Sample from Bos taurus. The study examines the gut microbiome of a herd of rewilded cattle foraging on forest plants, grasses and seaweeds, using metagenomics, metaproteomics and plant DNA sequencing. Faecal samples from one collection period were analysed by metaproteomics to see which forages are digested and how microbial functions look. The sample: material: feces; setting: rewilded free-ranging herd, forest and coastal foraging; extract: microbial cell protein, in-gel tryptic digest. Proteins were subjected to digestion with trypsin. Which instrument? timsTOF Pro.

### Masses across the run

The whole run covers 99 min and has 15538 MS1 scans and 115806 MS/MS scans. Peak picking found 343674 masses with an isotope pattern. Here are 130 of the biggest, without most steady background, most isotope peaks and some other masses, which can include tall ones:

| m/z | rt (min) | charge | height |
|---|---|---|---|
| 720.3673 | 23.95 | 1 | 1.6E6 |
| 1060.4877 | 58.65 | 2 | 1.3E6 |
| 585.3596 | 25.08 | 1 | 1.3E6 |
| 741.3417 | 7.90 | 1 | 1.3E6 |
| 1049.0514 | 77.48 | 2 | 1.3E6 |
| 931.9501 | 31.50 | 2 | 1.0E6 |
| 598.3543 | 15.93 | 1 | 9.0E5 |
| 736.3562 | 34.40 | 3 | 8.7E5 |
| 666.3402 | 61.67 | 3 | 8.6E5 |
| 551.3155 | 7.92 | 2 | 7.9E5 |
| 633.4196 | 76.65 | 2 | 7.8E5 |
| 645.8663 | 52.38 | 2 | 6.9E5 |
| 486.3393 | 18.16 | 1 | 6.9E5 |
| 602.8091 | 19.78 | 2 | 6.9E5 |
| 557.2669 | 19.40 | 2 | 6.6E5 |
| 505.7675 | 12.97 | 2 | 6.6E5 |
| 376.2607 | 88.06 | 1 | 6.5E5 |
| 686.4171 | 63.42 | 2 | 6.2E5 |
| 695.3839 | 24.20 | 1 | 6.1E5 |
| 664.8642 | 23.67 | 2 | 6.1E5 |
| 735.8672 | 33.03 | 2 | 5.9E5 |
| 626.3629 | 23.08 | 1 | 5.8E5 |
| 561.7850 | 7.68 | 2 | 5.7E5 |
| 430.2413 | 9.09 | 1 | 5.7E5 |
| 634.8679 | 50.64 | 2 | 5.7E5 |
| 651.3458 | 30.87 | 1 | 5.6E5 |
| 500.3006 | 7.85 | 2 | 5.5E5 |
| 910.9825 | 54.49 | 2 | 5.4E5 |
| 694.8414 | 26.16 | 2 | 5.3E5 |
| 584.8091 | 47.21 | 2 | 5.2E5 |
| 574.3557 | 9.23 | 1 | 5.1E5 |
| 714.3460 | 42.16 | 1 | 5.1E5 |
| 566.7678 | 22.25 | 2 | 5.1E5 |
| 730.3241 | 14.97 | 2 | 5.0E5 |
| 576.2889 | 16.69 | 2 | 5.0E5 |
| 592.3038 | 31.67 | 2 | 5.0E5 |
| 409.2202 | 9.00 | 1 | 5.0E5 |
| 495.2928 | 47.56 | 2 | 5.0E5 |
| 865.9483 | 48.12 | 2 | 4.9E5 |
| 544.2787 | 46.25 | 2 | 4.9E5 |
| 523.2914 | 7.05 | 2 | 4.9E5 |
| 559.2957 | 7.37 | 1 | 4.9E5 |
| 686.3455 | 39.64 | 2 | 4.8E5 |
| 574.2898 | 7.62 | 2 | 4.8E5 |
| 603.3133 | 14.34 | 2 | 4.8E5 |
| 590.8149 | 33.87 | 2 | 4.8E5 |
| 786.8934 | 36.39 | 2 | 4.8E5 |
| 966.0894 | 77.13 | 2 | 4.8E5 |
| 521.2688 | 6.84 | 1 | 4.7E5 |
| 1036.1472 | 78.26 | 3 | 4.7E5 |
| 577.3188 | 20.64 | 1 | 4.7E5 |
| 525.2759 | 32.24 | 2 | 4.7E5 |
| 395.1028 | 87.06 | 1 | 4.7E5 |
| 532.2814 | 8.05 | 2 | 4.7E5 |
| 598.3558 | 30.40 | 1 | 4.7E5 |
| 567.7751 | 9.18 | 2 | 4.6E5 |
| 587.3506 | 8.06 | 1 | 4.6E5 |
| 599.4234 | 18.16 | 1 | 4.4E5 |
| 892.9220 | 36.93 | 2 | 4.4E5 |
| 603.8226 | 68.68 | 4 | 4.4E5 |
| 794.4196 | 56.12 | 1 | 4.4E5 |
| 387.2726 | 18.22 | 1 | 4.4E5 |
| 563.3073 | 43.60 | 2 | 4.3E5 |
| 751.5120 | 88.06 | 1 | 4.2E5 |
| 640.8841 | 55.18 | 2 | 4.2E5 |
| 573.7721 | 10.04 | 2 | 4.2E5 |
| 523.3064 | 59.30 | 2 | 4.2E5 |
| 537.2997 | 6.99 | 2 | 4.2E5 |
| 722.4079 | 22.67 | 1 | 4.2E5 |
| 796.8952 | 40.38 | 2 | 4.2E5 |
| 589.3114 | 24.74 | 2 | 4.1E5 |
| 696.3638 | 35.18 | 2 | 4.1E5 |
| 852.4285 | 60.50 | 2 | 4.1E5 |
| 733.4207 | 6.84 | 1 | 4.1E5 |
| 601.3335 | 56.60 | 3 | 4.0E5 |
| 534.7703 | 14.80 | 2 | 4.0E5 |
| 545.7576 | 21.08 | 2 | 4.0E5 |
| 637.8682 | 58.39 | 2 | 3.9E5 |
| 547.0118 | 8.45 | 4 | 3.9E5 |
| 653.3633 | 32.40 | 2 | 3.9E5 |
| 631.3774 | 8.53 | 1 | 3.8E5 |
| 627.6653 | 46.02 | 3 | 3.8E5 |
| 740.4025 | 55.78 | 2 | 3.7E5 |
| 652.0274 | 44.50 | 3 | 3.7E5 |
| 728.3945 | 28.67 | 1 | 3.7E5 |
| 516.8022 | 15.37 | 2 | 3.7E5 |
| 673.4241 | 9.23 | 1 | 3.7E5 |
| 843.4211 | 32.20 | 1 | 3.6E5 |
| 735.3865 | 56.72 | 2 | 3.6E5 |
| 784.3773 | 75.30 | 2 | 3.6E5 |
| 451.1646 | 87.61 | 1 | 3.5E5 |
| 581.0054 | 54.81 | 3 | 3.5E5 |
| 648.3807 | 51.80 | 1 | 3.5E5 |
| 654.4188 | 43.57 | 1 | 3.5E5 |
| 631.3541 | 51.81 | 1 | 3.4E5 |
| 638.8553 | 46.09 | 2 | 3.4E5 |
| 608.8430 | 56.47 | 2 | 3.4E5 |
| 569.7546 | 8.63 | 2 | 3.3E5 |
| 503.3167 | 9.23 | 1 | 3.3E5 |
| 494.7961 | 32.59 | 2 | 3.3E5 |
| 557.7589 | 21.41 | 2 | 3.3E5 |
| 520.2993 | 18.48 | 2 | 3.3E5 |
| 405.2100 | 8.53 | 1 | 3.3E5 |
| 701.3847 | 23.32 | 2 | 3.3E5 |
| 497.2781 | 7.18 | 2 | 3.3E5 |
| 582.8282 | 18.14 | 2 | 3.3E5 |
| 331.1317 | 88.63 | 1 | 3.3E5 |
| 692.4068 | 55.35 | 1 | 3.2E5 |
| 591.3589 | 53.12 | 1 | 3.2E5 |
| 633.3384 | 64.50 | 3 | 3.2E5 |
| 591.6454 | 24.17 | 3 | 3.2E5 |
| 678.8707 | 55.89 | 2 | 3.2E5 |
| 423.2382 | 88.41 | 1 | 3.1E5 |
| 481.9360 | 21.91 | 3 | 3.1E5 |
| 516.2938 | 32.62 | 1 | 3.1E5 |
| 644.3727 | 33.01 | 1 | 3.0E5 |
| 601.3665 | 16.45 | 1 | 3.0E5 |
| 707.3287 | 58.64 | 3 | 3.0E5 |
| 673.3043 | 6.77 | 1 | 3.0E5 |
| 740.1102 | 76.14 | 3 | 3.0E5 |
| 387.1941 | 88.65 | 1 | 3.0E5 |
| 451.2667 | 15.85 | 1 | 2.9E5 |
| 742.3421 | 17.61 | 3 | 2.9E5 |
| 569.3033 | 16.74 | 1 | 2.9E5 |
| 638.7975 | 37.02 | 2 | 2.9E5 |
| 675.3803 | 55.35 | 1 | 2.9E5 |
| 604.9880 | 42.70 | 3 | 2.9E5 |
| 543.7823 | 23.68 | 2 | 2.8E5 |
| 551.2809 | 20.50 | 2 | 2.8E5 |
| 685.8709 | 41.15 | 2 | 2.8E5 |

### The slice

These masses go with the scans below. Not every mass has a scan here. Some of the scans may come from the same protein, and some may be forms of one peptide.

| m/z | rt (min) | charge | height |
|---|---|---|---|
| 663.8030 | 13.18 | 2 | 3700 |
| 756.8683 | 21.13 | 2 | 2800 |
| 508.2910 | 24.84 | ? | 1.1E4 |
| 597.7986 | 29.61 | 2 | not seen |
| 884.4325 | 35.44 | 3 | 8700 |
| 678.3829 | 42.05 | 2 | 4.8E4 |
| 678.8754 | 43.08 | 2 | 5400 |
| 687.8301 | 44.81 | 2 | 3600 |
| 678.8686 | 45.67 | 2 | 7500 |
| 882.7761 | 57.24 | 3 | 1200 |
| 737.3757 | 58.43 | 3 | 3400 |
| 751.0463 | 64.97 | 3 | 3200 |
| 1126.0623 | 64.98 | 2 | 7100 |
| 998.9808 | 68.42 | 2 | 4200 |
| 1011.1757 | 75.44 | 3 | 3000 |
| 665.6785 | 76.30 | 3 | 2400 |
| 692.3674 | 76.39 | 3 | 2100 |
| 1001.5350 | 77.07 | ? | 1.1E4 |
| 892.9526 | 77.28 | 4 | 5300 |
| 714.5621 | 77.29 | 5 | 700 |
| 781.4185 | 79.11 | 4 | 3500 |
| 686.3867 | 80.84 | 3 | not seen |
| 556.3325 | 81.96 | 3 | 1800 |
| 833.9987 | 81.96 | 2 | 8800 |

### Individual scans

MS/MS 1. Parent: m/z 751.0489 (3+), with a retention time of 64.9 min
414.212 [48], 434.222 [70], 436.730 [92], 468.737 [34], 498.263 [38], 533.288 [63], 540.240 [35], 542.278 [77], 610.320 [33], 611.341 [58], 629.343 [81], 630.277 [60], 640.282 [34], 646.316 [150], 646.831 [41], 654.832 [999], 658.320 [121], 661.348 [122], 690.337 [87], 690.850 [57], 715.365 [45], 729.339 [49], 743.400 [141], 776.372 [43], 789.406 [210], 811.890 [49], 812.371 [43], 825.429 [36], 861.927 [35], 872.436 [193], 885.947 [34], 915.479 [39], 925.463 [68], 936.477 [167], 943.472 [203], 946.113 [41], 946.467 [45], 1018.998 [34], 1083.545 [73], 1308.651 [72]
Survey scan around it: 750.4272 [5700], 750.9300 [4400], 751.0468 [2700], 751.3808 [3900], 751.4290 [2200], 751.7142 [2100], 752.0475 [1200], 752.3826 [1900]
Explained peaks:
- y(4), 434.222
- y(8)++, 468.737
- y(5), 533.288
- y(9)++, 542.278
- b(6)-H2O, 611.341
- b(6), 629.343
- y(11)-NH3++, 646.316
- y(11)++, 654.832
- y(6), 661.348
- b(7), 743.400
- internal PQFFQQ, 776.372
- y(7), 789.406
- y(14)++, 811.890
- b(8), 872.436
- a(9), 915.479
- b(9)-H2O, 925.463
- y(8), 936.477
- b(9), 943.472
- y(18)++, 1018.998
- y(9), 1083.545
- y(11), 1308.651
Peptide matches: {"LTVTDVNEAPQFFQQVSEAK": "99%"}
Source protein: Cadherin-17 (CDH17, A6H7H6)

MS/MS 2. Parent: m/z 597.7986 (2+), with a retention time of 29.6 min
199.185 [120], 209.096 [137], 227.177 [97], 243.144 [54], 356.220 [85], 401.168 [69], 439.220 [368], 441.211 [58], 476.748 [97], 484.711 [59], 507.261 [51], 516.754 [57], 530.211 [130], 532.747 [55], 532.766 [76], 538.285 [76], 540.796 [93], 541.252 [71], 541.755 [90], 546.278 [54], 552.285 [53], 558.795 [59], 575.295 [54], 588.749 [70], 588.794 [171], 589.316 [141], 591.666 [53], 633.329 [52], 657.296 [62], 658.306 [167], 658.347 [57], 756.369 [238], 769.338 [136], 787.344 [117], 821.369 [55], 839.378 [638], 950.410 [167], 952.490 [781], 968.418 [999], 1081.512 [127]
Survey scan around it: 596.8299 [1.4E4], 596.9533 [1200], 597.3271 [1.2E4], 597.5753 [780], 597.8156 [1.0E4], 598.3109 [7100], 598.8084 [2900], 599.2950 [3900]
Explained peaks:
- b(2), 227.177
- b(3), 356.220
- internal GEDV, 401.168
- y(3), 439.220
- y(8)++, 484.711
- b(9)++, 507.261
- y(9)-NH3++, 532.747
- y(4), 538.285
- y(9)++, 541.252
- y(9)++ 13C, 541.755
- prec-H2O++, 588.794
- b(7), 756.369
- y(7)-H2O, 821.369
- y(7), 839.378
- y(8)-H2O, 950.410
- y(8), 968.418
- y(9), 1081.512
Peptide matches: {"LLEGEDVKEY": "99%"}
Source protein: Keratin, type I cytoskeletal 20 (KRT20, A6QQQ9) (or a close relative)

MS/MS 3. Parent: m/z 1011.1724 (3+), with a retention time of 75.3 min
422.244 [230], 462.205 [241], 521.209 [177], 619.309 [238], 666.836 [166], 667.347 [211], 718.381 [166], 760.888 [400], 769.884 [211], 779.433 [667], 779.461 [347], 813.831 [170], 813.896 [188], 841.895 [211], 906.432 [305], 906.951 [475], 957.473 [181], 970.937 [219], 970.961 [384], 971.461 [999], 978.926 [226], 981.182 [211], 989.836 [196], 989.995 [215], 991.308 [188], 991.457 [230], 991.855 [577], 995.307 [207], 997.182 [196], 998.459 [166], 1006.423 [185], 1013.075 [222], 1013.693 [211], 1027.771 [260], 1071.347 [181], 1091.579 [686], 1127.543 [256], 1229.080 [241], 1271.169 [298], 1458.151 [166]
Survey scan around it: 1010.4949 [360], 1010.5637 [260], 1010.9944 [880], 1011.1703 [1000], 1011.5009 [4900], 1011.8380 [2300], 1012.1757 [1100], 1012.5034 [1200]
Explained peaks:
- y(3), 422.244
- internal PM(ox)EF, 521.209
- b(11)++, 619.309
- b(12)-H2O++, 666.836
- y(6), 779.433
- b(14)++, 813.896
- b(16)++, 906.432
- b(17)++, 970.961
- prec-CH4SO+++, 989.836
- y(9), 1091.579
Peptide matches: {"FSGPLKPM(ox)EFSIFEGQEPSQPIFQFK": "60%"}
Source protein: Cadherin-17 (CDH17, A6H7H6), if the peptide is right

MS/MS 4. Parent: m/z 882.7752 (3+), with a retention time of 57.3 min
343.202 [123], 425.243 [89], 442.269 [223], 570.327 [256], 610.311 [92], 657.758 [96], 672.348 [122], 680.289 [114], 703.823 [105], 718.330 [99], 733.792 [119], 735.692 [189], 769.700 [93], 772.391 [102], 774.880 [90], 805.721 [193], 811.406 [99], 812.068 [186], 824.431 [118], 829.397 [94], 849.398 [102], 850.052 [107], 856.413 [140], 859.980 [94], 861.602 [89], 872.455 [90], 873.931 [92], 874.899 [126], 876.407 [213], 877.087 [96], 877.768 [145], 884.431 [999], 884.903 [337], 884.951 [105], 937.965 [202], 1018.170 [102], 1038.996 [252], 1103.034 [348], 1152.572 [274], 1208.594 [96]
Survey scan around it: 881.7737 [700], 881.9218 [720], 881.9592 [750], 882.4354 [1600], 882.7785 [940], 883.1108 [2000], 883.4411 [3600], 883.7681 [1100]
Explained peaks:
- b(3), 343.202
- b(4)-NH3, 425.243
- b(4), 442.269
- b(5), 570.327
- b(6), 772.391
- y(21)+++, 811.406
- prec-NH3+++, 877.087
- y(17)++, 937.965
- y(18)++, 1038.996
- y(19)++, 1103.034
- y(20)++, 1152.572
Peptide matches: {"ITQVQW(ox)NDPGALYSLVDKENSPR": "35%"}
Source protein: Cadherin-17 (CDH17, A6H7H6), if the peptide is right

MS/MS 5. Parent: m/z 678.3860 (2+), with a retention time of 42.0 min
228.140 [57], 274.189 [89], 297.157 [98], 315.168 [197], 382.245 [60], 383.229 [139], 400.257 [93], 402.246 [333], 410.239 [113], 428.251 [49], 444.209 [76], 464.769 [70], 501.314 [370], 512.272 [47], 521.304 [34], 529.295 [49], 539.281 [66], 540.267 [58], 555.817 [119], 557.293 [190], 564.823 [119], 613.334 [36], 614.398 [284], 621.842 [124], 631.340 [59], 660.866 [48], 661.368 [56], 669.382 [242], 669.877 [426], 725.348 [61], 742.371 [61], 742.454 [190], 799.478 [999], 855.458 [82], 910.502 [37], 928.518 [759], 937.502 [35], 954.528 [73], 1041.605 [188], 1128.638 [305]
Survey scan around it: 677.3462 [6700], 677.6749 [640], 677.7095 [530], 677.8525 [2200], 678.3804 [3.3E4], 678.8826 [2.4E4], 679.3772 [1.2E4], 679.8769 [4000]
Explained peaks:
- y(2), 274.189
- b(3)-H2O, 297.157
- b(3), 315.168
- a(4), 400.257
- y(3), 402.246
- b(4)-H2O, 410.239
- b(4), 428.251
- internal NSLE, 444.209
- y(8)++, 464.769
- y(4), 501.314
- y(9)++, 521.304
- a(5), 529.295
- b(5)-H2O, 539.281
- b(5)-NH3, 540.267
- y(10)-H2O++, 555.817
- b(5), 557.293
- y(10)++, 564.823
- y(11)-NH3++, 613.334
- y(5), 614.398
- y(11)++, 621.842
- prec-H2O++, 669.382
- prec-NH3++, 669.877
- b(7)-NH3, 725.348
- b(7), 742.371
- y(6), 742.454
- y(7), 799.478
- b(8), 855.458
- y(8)-H2O, 910.502
- y(8), 928.518
- b(9)-NH3, 937.502
- b(9), 954.528
- y(9), 1041.605
- y(10), 1128.638
Peptide matches: {"LNSLEGQLVQVR": "99%"}
Source protein: Keratin, type I cytoskeletal 20 (KRT20, A6QQQ9) (or a close relative)

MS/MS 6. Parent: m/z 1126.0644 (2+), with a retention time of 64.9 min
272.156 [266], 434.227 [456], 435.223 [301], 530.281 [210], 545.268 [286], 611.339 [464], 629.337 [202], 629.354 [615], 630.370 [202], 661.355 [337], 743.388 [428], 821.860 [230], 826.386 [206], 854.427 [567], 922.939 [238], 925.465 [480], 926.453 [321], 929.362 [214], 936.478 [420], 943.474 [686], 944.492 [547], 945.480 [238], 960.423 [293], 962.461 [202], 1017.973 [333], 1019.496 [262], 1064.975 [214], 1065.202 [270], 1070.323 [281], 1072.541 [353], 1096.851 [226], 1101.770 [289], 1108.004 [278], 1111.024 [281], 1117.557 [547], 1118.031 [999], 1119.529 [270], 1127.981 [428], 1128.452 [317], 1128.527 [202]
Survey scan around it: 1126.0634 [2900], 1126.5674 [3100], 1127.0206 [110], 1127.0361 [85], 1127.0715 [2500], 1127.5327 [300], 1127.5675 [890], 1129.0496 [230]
Same neutral mass as scan 1, at another charge and at about the same time. Shared peaks include that scan's b(6), b(7), b(9), y(4), y(6) and y(8).
Explained peaks:
- y(4), 434.227
- b(5), 530.281
- b(6)-H2O, 611.339
- b(6), 629.354
- y(6), 661.355
- b(7), 743.388
- b(8)-H2O, 854.427
- b(9)-H2O, 925.465
- b(9)-NH3, 926.453
- y(8), 936.478
- b(9), 943.474
- prec-NH3++, 1117.557
Peptide matches: {"LTVTDVNEAPQFFQQVSEAK": "90%"}
Source protein: Cadherin-17 (CDH17, A6H7H6)

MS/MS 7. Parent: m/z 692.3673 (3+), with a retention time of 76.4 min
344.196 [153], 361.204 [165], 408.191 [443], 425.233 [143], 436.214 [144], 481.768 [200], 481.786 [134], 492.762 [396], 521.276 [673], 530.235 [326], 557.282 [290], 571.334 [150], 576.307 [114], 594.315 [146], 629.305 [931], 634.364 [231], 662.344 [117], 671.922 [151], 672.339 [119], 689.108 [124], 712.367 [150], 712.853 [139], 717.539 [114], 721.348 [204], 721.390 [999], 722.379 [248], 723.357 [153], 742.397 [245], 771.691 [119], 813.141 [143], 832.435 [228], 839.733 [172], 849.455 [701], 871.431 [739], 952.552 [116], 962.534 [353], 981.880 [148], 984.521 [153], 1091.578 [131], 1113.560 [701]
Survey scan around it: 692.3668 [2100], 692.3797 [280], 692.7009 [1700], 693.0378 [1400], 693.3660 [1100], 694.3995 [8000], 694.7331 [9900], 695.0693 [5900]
Explained peaks:
- y(6)++, 361.204
- y(3), 408.191
- y(7)++, 425.233
- b(7)++, 436.214
- y(8)++, 481.768
- b(8)++, 492.762
- y(4), 521.276
- b(4), 530.235
- b(9)++, 557.282
- y(10)-NH3++, 594.315
- b(5), 629.305
- y(5), 634.364
- b(12)-H2O++, 712.367
- b(12)-NH3++, 712.853
- y(6), 721.390
- b(6), 742.397
- y(7)-NH3, 832.435
- y(7), 849.455
- b(7), 871.431
- y(8), 962.534
- b(8), 984.521
- y(9), 1091.578
- b(9), 1113.560
Peptide matches: {"HTYQVLELELQSLLNM(ox)K": "99%"}
Source protein: Keratin, type I cytoskeletal 20 (KRT20, A6QQQ9) (or a close relative)

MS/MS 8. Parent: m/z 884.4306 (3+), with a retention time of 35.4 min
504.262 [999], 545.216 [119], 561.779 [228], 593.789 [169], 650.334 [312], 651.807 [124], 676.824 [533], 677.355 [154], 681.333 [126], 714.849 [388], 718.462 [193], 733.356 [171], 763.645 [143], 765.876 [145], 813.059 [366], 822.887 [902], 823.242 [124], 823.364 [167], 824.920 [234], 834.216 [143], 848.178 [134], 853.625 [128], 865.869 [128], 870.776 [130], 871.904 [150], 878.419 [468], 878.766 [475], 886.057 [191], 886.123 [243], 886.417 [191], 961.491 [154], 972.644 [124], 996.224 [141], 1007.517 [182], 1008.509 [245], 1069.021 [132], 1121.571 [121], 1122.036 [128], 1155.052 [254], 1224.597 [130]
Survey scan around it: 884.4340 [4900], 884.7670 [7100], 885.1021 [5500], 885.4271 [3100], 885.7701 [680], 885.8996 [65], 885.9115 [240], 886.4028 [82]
Explained peaks:
- y(9)++, 504.262
- y(10)++, 561.779
- b(11)++, 593.789
- b(12)++, 650.334
- y(12)++, 676.824
- b(13)++, 714.849
- y(13)++, 733.356
- y(22)+++, 813.059
- b(15)++, 822.887
- prec-H2O+++, 878.419
- prec-NH3+++, 878.766
- y(9), 1007.517
- y(19)++, 1069.021
- b(21)++, 1122.036
- y(21)++, 1155.052
Peptide matches: {"ITQGDSEGRLEIETDPQTNTGYVK": "90%"}
Source protein: Cadherin-17 (CDH17, A6H7H6)

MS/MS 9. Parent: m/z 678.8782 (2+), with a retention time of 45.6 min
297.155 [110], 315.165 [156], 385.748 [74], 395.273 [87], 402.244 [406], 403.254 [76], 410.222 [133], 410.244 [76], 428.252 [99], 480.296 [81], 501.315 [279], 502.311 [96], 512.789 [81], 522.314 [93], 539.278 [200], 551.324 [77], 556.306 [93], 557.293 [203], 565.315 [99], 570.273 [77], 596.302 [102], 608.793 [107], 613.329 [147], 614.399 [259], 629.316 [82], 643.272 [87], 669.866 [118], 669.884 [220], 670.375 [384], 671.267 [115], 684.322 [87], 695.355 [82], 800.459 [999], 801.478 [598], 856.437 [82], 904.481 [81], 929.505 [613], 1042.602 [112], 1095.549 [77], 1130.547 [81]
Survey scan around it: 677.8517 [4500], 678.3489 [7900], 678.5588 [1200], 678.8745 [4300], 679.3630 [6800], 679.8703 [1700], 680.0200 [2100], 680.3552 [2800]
Relative to scan 5, the neutral mass is about 0.98 Da heavier. The peaks in common include that scan's b(3), b(4), b(5), y(3), y(4) and y(5). Moved by the same mass, divided by the ion's charge: scan 5's b(8) to 856.437, y(7) to 800.459, y(8) to 929.505, y(9) to 1042.602, y(10)++ to 565.315.
Explained peaks:
- b(3)-H2O, 297.155
- b(3), 315.165
- y(3), 402.244
- b(4)-H2O, 410.244
- b(4), 428.252
- y(4), 501.315
- y(9)-H2O++, 512.789
- b(5)-H2O, 539.278
- y(10)-H2O++, 556.306
- b(5), 557.293
- y(10)++, 565.315
- b(6)-H2O, 596.302
- y(11)-H2O++, 613.329
- y(5), 614.399
- prec-H2O++, 669.866
- prec-NH3++, 670.375
- y(7), 800.459
- b(8), 856.437
- y(8), 929.505
- y(9), 1042.602
Peptide matches: {"LNSLEGQ(deam)LVQVR": "98%"}
Source protein: Keratin, type I cytoskeletal 20 (KRT20, A6QQQ9) (or a close relative)

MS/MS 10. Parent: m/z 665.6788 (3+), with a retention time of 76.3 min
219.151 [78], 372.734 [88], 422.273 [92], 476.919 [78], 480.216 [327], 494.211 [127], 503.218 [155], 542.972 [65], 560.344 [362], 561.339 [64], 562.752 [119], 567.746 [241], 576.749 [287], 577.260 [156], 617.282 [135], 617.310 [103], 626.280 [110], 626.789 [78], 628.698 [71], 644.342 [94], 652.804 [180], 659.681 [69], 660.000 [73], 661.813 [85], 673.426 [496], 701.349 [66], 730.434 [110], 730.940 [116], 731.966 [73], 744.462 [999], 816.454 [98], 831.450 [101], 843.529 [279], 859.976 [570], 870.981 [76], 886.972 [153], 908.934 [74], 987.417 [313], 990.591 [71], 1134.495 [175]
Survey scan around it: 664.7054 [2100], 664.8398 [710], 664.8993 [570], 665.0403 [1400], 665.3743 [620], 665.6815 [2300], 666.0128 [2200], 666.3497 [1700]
Explained peaks:
- y(7)++, 372.734
- y(8)++, 422.273
- b(9)-H2O++, 494.211
- b(9)++, 503.218
- y(5), 560.344
- b(10)-H2O++, 567.746
- b(10)++, 576.749
- b(11)-H2O++, 617.282
- b(11)++, 626.280
- prec-CH4SO+++, 644.342
- b(12)-H2O++, 652.804
- prec-H2O+++, 659.681
- prec-NH3+++, 660.000
- b(12)++, 661.813
- y(6), 673.426
- y(13)++, 730.434
- y(13)++ 13C, 730.940
- y(7), 744.462
- y(15)++, 816.454
- y(8), 843.529
- y(16)++, 859.976
- b(9)-H2O, 987.417
- y(9), 990.591
- b(10)-H2O, 1134.495
Peptide matches: {"EM(ox)SGDVRDVFVAIVQSVK": "90%"}
Source protein: Annexin A6 (ANXA6, P79134)

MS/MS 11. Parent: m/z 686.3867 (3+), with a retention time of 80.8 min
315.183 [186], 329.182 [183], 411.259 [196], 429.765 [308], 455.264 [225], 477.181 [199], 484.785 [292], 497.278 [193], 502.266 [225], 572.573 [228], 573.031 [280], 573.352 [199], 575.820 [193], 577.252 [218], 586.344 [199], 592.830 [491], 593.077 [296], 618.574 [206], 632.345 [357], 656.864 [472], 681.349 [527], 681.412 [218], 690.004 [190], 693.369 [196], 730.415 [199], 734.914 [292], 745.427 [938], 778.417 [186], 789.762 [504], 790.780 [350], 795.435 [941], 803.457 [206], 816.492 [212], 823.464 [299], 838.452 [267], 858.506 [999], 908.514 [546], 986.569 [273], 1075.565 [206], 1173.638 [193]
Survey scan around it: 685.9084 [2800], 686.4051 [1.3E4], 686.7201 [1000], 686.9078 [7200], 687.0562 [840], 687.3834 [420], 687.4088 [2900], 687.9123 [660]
Explained peaks:
- internal TLN, 329.182
- y(7)++, 429.765
- b(5), 497.278
- internal QIIM(ox), 502.266
- y(5), 632.345
- y(6), 745.427
- b(8)-NH3, 778.417
- b(8), 795.435
- y(7), 858.506
- b(9), 908.514
- y(8), 986.569
Peptide matches: {"PATLNGQLIYQIIM(ox)QLPK": "85%"}
Source protein: Cadherin-17 (CDH17, A6H7H6)

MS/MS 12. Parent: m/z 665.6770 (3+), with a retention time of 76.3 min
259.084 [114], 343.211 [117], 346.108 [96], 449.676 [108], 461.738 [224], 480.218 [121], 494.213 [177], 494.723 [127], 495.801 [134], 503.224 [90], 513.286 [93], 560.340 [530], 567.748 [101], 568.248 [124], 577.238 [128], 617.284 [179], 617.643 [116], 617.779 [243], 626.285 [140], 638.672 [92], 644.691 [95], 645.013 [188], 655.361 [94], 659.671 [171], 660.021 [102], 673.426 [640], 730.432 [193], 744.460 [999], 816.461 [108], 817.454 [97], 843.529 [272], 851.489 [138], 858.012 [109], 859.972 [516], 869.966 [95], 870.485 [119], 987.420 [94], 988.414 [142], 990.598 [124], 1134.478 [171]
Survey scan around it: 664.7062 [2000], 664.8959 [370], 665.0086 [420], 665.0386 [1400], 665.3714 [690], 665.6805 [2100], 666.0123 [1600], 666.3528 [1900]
Same precursor as scan 10 and at about the same time. The peaks in common include that scan's y(5), y(6), y(7), y(8), y(9), y(13)++, y(15)++ and y(16)++.
Explained peaks:
- b(3)-H2O, 346.108
- b(9)-H2O++, 494.213
- y(9)++, 495.801
- b(9)++, 503.224
- y(5), 560.340
- b(10)-H2O++, 567.748
- b(10)-NH3++, 568.248
- b(11)-H2O++, 617.284
- b(11)-NH3++, 617.779
- b(11)++, 626.285
- prec-H2O+++, 659.671
- y(6), 673.426
- y(13)++, 730.432
- y(7), 744.460
- y(15)++, 816.461
- y(8), 843.529
- y(16)++, 859.972
- b(9)-H2O, 987.420
- b(9)-NH3, 988.414
- y(9), 990.598
- b(10)-H2O, 1134.478
Peptide matches: {"EM(ox)SGDVRDVFVAIVQSVK": "90%"}
Source protein: Annexin A6 (ANXA6, P79134)

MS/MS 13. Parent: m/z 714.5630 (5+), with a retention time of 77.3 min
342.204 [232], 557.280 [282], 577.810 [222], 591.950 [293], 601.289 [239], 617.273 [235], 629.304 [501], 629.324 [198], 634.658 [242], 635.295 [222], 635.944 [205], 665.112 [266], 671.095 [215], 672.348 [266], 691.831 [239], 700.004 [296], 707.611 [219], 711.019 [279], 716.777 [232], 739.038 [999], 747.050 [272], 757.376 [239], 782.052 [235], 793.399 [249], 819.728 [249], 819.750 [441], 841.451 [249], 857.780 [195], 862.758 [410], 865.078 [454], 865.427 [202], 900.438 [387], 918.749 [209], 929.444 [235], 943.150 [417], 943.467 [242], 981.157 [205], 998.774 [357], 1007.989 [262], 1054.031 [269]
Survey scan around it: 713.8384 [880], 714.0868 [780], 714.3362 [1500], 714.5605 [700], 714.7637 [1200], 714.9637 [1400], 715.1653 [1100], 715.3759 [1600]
Explained peaks:
- internal VLE, 342.204
- b(9)++, 557.280
- b(5), 629.304
- y(19)+++, 739.038
- y(24)+++, 943.150
- y(17)++, 1007.989
Peptide matches: {"HTYQVLELELQSLLNM(ox)KEALEHTLEETNAR": "60%"}
Source protein: Keratin, type I cytoskeletal 20 (KRT20, A6QQQ9) (or a close relative), if the peptide is right

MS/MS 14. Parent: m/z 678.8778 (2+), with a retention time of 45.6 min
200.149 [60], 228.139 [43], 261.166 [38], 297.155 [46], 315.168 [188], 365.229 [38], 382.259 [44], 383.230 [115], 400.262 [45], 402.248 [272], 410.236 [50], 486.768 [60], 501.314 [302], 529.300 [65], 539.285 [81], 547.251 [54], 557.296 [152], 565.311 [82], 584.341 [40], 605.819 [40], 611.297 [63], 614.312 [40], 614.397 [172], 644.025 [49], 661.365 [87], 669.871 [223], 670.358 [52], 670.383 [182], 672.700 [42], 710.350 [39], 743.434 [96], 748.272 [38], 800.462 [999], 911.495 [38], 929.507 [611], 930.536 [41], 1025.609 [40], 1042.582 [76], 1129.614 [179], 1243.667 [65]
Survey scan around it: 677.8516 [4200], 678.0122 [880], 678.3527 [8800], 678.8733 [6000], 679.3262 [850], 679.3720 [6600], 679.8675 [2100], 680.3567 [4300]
Same precursor as scan 9 and at about the same time. The peaks in common include that scan's b(5), y(3), y(4), y(5), y(7), y(8), y(9) and y(10)++.
Explained peaks:
- b(3)-H2O, 297.155
- b(3), 315.168
- y(3), 402.248
- b(4)-H2O, 410.236
- y(4), 501.314
- a(5), 529.300
- b(5)-H2O, 539.285
- b(5), 557.296
- y(10)++, 565.311
- b(6), 614.312
- y(5), 614.397
- prec-H2O++, 669.871
- prec-NH3++, 670.358
- y(6), 743.434
- y(7), 800.462
- y(8)-H2O, 911.495
- y(8), 929.507
- y(9), 1042.582
- y(10), 1129.614
- y(11), 1243.667
Peptide matches: {"LNSLEGQ(deam)LVQVR": "99%"}
Source protein: Keratin, type I cytoskeletal 20 (KRT20, A6QQQ9) (or a close relative)

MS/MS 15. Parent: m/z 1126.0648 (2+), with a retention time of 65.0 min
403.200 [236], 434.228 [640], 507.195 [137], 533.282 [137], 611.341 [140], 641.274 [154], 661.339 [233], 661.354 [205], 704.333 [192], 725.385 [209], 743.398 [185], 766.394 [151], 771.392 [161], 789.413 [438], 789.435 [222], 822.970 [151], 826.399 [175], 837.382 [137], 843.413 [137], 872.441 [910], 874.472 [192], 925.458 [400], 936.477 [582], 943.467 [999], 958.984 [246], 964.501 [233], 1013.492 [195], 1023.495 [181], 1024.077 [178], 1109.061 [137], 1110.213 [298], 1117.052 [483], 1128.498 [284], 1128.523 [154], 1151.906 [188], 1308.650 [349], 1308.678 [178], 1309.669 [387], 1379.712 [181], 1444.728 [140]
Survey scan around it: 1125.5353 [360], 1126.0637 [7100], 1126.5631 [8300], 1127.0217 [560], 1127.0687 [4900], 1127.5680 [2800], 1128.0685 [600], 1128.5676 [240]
The same precursor as scan 6 and at about the same time. Shared peaks include scan 6's b(7), b(9), y(4), y(6) and y(8).
Explained peaks:
- y(4), 434.228
- b(6)-H2O, 611.341
- y(6), 661.354
- b(7)-H2O, 725.385
- b(7), 743.398
- y(7)-H2O, 771.392
- y(7), 789.413
- b(8), 872.441
- b(9)-H2O, 925.458
- y(8), 936.477
- b(9), 943.467
- b(10)-NH3, 1023.495
- prec-H2O++, 1117.052
- y(11), 1308.650
- y(12), 1379.712
- b(13)-H2O, 1444.728
Peptide matches: {"LTVTDVNEAPQFFQQVSEAK": "90%"}
Source protein: Cadherin-17 (CDH17, A6H7H6)

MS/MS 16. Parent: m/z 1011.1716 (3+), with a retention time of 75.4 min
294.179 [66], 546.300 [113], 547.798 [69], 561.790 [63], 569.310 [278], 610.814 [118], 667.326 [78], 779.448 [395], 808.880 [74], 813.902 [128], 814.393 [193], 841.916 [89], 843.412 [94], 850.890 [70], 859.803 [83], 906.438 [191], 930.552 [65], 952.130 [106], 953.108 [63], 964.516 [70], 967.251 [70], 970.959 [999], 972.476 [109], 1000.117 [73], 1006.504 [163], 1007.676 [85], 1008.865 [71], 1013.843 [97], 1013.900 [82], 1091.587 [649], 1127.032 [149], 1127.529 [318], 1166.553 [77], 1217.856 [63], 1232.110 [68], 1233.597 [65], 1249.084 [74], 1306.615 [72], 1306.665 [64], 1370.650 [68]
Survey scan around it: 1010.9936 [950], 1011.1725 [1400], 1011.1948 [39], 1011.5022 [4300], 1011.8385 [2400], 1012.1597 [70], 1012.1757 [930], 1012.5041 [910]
Explained peaks:
- y(2), 294.179
- y(9)++, 546.300
- y(4), 569.310
- y(10)++, 610.814
- b(12)-NH3++, 667.326
- y(6), 779.448
- b(14)++, 813.902
- b(16)++, 906.438
- b(17)++, 970.959
- y(17)-NH3++, 1006.504
- y(9), 1091.587
- b(20)++, 1127.032
- b(20)++ 13C, 1127.529
- b(21)-H2O++, 1166.553
- b(22)++, 1232.110
Peptide matches: {"FSGPLKPM(ox)EFSIFEGQEPSQPIFQFK": "60%"}
Source protein: Cadherin-17 (CDH17, A6H7H6), if the peptide is right

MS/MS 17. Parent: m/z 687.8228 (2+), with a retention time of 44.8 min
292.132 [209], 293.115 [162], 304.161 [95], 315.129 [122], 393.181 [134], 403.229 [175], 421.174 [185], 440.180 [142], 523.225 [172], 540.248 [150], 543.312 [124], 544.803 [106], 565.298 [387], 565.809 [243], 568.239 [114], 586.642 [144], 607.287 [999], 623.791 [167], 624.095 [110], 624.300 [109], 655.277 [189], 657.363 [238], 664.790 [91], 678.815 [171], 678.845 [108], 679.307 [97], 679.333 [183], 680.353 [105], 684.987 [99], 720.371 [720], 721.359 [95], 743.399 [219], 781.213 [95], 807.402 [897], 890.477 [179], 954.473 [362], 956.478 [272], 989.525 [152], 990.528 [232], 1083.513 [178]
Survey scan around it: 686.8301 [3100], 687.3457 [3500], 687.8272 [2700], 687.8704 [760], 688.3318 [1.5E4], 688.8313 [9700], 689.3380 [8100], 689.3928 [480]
Explained peaks:
- b(3), 292.132
- internal YE, 293.115
- y(2), 304.161
- y(3), 403.229
- b(4), 421.174
- internal YEF, 440.180
- a(5), 540.248
- b(5), 568.239
- y(5), 607.287
- y(10)++, 623.791
- b(6), 655.277
- prec-H2O++, 678.815
- prec-NH3++, 679.307
- y(6), 720.371
- y(7), 807.402
- y(8)-CH4SO, 890.477
- y(8), 954.473
- y(9), 1083.513
Peptide matches: {"AGYEFSLGM(ox)VER": "99%"}
Source protein: L-fucose mutarotase (FUOM, A0ABI0P3S4)

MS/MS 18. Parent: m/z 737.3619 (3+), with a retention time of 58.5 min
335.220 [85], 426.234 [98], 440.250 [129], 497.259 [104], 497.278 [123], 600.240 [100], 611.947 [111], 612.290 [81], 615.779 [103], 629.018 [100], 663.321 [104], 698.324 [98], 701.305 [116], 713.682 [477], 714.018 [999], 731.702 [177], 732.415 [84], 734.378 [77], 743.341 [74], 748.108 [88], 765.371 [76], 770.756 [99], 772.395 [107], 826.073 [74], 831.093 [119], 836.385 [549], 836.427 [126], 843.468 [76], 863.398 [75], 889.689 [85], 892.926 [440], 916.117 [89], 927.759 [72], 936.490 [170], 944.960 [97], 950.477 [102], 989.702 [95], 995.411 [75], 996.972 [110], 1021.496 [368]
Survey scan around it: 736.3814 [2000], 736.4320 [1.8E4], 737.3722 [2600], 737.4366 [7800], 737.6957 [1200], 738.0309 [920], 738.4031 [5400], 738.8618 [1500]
Explained peaks:
- b(5), 426.234
- y(8)++, 497.259
- y(10)++, 612.290
- y(12)++, 698.324
- y(19)+++, 713.682
- y(19)+++ 13C, 714.018
- y(6)-NH3, 732.415
- y(14)++, 836.385
- y(15)++, 892.926
- y(18)++, 1021.496
Peptide matches: {"APGSLIFEATDDDELTFRGR": "90%"}
Source protein: Cadherin-17 (CDH17, A6H7H6)

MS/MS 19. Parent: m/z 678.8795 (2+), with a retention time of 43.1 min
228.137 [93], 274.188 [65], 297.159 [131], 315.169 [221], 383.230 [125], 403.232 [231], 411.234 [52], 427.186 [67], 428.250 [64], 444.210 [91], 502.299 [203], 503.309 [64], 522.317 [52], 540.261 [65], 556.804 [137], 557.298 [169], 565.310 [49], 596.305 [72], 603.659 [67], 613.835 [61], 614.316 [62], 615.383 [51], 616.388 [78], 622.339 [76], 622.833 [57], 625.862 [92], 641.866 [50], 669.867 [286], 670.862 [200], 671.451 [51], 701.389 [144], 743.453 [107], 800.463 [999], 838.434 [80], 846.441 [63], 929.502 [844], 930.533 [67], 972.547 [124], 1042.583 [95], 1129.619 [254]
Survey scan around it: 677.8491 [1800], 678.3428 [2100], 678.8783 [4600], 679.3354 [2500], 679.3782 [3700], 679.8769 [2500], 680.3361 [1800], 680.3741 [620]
The same precursor as scan 9, but 3 min earlier. A modification may sit on another residue here, which would move the fragments between the two sites. Recurring here: scan 9's b(3), b(4), b(5), y(7), y(8), y(9) and y(10)++.
Explained peaks:
- b(2), 228.137
- y(2), 274.188
- b(3)-H2O, 297.159
- b(3), 315.169
- y(3), 403.232
- b(4), 428.250
- internal NSLE, 444.210
- y(4), 502.299
- b(5)-NH3, 540.261
- y(10)-NH3++, 556.804
- b(5), 557.298
- y(10)++, 565.310
- b(6)-H2O, 596.305
- b(6), 614.316
- y(5), 615.383
- y(11)++, 622.339
- prec-H2O++, 669.867
- y(6), 743.453
- y(7), 800.463
- b(8)-NH3, 838.434
- y(8), 929.502
- y(9), 1042.583
- y(10), 1129.619
Peptide matches: {"LNSLEGQLVQ(deam)VR": "99%"}
Source protein: Keratin, type I cytoskeletal 20 (KRT20, A6QQQ9) (or a close relative)

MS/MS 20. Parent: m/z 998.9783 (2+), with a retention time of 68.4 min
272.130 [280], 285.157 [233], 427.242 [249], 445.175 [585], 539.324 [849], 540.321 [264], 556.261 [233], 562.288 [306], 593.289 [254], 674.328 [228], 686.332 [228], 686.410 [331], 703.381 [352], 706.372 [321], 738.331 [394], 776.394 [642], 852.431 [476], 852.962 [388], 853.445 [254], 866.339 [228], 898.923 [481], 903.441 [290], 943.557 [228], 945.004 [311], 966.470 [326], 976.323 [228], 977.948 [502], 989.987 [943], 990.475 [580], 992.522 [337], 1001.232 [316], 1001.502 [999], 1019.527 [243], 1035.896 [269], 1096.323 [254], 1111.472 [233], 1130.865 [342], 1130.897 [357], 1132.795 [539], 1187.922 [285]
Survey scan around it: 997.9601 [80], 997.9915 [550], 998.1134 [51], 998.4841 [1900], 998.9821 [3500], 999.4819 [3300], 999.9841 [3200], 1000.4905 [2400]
Explained peaks:
- b(6), 539.324
- prec-H2O++, 989.987
- prec-NH3++, 990.475
- y(9), 1111.472
Peptide matches: {"APGSLIFEATDDDELTFR": "60%"}
Source protein: Cadherin-17 (CDH17, A6H7H6), if the peptide is right

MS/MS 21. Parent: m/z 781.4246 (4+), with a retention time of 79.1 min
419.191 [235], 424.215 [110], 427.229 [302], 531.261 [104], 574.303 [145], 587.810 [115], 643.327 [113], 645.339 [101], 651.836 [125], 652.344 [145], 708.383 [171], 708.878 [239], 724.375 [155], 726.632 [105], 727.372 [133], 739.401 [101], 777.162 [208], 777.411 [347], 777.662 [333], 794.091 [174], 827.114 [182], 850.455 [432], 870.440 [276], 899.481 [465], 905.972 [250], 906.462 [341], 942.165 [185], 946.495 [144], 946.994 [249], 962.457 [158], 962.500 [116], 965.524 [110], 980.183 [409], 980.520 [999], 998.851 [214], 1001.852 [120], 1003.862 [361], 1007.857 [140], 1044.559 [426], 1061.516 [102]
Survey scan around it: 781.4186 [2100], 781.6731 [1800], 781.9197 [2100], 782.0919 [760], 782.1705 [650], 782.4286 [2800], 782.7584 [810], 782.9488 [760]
Explained peaks:
- y(8)++, 424.215
- b(4), 427.229
- y(10)++, 531.261
- b(5), 574.303
- y(11)++, 587.810
- y(12)-NH3++, 643.327
- b(6), 645.339
- y(12)++, 651.836
- y(13)++, 708.383
- b(13)++, 724.375
- b(7)-NH3, 727.372
- y(20)+++, 739.401
- prec-NH3++++, 777.162
- prec-NH3++++ 13C, 777.411
- prec-NH3++++ 13C2, 777.662
- y(23)+++, 850.455
- y(24)+++, 899.481
- y(25)+++, 942.165
- y(17)++, 946.495
- y(17)++ 13C, 946.994
- y(9), 962.457
- y(26)+++, 980.183
- y(26)+++ 13C, 980.520
- y(27)+++, 1003.862
- y(19)++, 1044.559
- y(10), 1061.516
Peptide matches: {"LANQFAVYKPVTDLFLQLVDSGKVDDAR": "90%"}
Source protein: Leucine-rich PPR motif-containing protein, mitochondrial (LRPPRC, A0AAA9SR44)

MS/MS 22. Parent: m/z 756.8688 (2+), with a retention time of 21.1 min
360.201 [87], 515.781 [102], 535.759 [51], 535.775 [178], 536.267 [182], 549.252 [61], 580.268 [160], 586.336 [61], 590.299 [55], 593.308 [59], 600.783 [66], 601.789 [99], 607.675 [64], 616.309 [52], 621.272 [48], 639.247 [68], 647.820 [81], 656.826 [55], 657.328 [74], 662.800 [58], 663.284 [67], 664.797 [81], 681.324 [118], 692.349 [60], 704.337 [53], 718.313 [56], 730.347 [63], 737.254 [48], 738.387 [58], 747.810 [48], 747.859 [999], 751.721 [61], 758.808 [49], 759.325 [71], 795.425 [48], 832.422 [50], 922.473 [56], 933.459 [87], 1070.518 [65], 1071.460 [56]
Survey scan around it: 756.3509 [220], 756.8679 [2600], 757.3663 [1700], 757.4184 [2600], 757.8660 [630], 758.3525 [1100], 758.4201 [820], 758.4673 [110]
Explained peaks:
- y(3), 360.201
- y(9)++, 535.759
- b(5), 580.268
- y(5), 590.299
- y(11)-H2O++, 647.820
- y(11)++, 656.826
- y(11)++ 13C, 657.328
- b(6), 681.324
- y(12)++, 692.349
- prec-H2O++, 747.859
- y(7), 832.422
- y(8), 933.459
- y(9), 1070.518
Peptide matches: {"EALEHTLEETNAR": "99%"}
Source protein: Keratin, type I cytoskeletal 20 (KRT20, A6QQQ9) (or a close relative)

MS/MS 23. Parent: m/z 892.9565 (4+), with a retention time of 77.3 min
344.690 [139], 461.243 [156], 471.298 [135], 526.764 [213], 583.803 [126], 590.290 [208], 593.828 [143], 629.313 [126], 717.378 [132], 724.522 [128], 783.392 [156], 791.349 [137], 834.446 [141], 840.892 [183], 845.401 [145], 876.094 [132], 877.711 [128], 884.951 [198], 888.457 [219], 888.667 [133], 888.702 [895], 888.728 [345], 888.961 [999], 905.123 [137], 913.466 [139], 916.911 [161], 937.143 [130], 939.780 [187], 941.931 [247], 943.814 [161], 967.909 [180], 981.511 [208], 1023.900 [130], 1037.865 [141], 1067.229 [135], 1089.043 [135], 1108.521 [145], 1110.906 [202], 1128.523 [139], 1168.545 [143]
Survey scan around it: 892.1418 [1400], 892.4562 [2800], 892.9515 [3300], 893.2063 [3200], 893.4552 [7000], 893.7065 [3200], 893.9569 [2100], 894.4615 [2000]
Explained peaks:
- y(4), 461.243
- y(9)-H2O++, 526.764
- y(5), 590.290
- b(5), 629.313
- b(14)++, 834.446
- prec-H2O++++, 888.457
- prec-NH3++++, 888.702
- y(28)+++, 1110.906
Peptide matches: {"HTYQVLELELQSLLNM(ox)KEALEHTLEETNAR": "60%"}
Source protein: Keratin, type I cytoskeletal 20 (KRT20, A6QQQ9) (or a close relative), if the peptide is right

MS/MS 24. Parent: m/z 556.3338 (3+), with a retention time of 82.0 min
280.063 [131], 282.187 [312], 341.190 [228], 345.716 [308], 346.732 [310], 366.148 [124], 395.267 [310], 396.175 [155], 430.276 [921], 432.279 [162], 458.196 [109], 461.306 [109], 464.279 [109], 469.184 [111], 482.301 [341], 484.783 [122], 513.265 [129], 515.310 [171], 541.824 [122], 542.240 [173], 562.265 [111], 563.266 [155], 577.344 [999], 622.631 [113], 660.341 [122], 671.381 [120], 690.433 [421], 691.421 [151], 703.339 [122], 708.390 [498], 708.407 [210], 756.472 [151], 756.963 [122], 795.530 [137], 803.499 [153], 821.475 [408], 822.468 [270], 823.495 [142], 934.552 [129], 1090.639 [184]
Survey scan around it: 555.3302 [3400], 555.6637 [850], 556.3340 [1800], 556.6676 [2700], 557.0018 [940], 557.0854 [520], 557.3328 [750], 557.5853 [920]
Explained peaks:
- y(6)++, 345.716
- internal PALL, 395.267
- y(4), 430.276
- y(9)++, 515.310
- y(5), 577.344
- y(6), 690.433
- y(7), 803.499
- b(11), 1090.639
Peptide matches: {"GVPALLSPELLFALAR": "90%"}
Source protein: L-fucose mutarotase (FUOM, A0ABI0P3S4)

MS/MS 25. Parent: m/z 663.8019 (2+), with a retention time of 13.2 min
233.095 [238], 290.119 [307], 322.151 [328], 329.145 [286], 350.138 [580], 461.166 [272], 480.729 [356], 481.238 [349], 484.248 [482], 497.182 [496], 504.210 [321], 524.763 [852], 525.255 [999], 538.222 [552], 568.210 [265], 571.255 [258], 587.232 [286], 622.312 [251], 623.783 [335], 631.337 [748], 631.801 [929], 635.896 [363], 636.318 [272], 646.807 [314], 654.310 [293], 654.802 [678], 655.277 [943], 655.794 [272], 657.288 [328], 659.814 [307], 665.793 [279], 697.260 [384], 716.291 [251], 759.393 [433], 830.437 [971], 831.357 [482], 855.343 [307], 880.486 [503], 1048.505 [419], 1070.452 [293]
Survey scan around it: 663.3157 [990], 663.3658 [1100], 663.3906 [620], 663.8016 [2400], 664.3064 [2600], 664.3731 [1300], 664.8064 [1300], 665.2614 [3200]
Explained peaks:
- internal AM(ox)A, 290.119
- internal AQE, 329.145
- b(3), 350.138
- y(8)-NH3++, 480.729
- b(5)-CH4SO, 504.210
- y(9)++, 524.763
- b(5), 568.210
- y(5), 631.337
- prec-CH4SO++, 631.801
- prec-H2O++, 654.802
- y(6), 759.393
- y(7), 830.437
- y(9), 1048.505
Peptide matches: {"YDAM(ox)AQENLQK": "99%"}
Source protein: Keratin, type I cytoskeletal 20 (KRT20, A6QQQ9) (or a close relative)

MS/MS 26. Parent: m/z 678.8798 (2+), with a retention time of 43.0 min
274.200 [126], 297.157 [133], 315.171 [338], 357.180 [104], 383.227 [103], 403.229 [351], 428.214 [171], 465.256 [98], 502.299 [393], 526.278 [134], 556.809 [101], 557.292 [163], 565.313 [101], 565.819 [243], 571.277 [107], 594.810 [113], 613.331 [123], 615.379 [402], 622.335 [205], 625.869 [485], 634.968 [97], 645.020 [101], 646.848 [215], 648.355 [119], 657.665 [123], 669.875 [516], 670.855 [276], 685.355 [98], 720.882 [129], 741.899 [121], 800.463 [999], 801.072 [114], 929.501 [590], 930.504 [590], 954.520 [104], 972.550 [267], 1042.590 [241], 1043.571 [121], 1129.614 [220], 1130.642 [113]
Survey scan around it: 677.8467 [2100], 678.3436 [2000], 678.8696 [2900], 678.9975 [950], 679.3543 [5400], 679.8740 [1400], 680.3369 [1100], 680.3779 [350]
Same precursor as scan 19 and at about the same time. The peaks in common include scan 19's y(4), y(5), y(7), y(8), y(9), y(10), y(10)++ and y(11)++.
Explained peaks:
- b(3)-H2O, 297.157
- b(3), 315.171
- y(3), 403.229
- internal LEGQ, 428.214
- y(8)++, 465.256
- y(4), 502.299
- b(5), 557.292
- y(10)++, 565.313
- y(11)-H2O++, 613.331
- y(5), 615.379
- y(11)++, 622.335
- prec-H2O++, 669.875
- y(7), 800.463
- y(8), 929.501
- y(8) 13C, 930.504
- b(9), 954.520
- y(9), 1042.590
- y(10), 1129.614
Peptide matches: {"LNSLEGQLVQ(deam)VR": "98%"}
Source protein: Keratin, type I cytoskeletal 20 (KRT20, A6QQQ9) (or a close relative)

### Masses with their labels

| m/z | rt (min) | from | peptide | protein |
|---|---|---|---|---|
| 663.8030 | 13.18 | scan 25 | YDAM(ox)AQENLQK | KRT20 (or a close relative) |
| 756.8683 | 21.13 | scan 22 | EALEHTLEETNAR | KRT20 (or a close relative) |
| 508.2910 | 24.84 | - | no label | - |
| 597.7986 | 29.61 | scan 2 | LLEGEDVKEY | KRT20 (or a close relative) |
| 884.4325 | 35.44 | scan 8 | ITQGDSEGRLEIETDPQTNTGYVK | CDH17 |
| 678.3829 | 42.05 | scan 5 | LNSLEGQLVQVR | KRT20 (or a close relative) |
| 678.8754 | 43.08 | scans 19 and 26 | LNSLEGQLVQ(deam)VR | KRT20 (or a close relative) |
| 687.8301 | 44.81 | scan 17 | AGYEFSLGM(ox)VER | FUOM |
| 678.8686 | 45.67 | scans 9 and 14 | LNSLEGQ(deam)LVQVR | KRT20 (or a close relative) |
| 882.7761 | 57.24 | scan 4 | ITQVQW(ox)NDPGALYSLVDKENSPR (only a guess) | CDH17, if the peptide is right |
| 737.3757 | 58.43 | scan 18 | APGSLIFEATDDDELTFRGR | CDH17 |
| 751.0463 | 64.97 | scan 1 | LTVTDVNEAPQFFQQVSEAK | CDH17 |
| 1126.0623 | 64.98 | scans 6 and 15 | LTVTDVNEAPQFFQQVSEAK | CDH17 |
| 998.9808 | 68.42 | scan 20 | APGSLIFEATDDDELTFR (uncertain) | CDH17, if the peptide is right |
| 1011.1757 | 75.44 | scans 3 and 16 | FSGPLKPM(ox)EFSIFEGQEPSQPIFQFK (uncertain) | CDH17, if the peptide is right |
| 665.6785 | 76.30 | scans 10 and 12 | EM(ox)SGDVRDVFVAIVQSVK | ANXA6 |
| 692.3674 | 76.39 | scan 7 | HTYQVLELELQSLLNM(ox)K | KRT20 (or a close relative) |
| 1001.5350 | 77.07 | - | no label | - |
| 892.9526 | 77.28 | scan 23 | HTYQVLELELQSLLNM(ox)KEALEHTLEETNAR (uncertain) | KRT20 (or a close relative), if the peptide is right |
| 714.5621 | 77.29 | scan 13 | HTYQVLELELQSLLNM(ox)KEALEHTLEETNAR (uncertain) | KRT20 (or a close relative), if the peptide is right |
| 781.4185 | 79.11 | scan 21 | LANQFAVYKPVTDLFLQLVDSGKVDDAR | LRPPRC |
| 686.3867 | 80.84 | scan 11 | PATLNGQLIYQIIM(ox)QLPK | CDH17 |
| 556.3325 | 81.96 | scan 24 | GVPALLSPELLFALAR | FUOM |
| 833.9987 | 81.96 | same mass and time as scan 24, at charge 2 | GVPALLSPELLFALAR | FUOM |

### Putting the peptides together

- Scans 1, 6, 8, 11, 15 and 18: 4 peptides of Cadherin-17 (CDH17, A6H7H6). These scans cover residues 156-173, 491-514, 555-574 and 682-701 of its 832 residues. Scans 3, 4, 16 and 20 may belong here too.
- Scans 2, 5, 7, 9, 14, 19, 22, 25 and 26: 5 peptides of Keratin, type I cytoskeletal 20 (KRT20, A6QQQ9). These scans cover residues 246-256, 291-320, 332-343 and 373-382 of its 422 residues. Scans 13 and 23 may belong here too.
- Scans 17 and 24: 2 peptides of L-fucose mutarotase (FUOM, A0ABI0P3S4). These scans cover residues 6-21 and 105-116 of its 154 residues.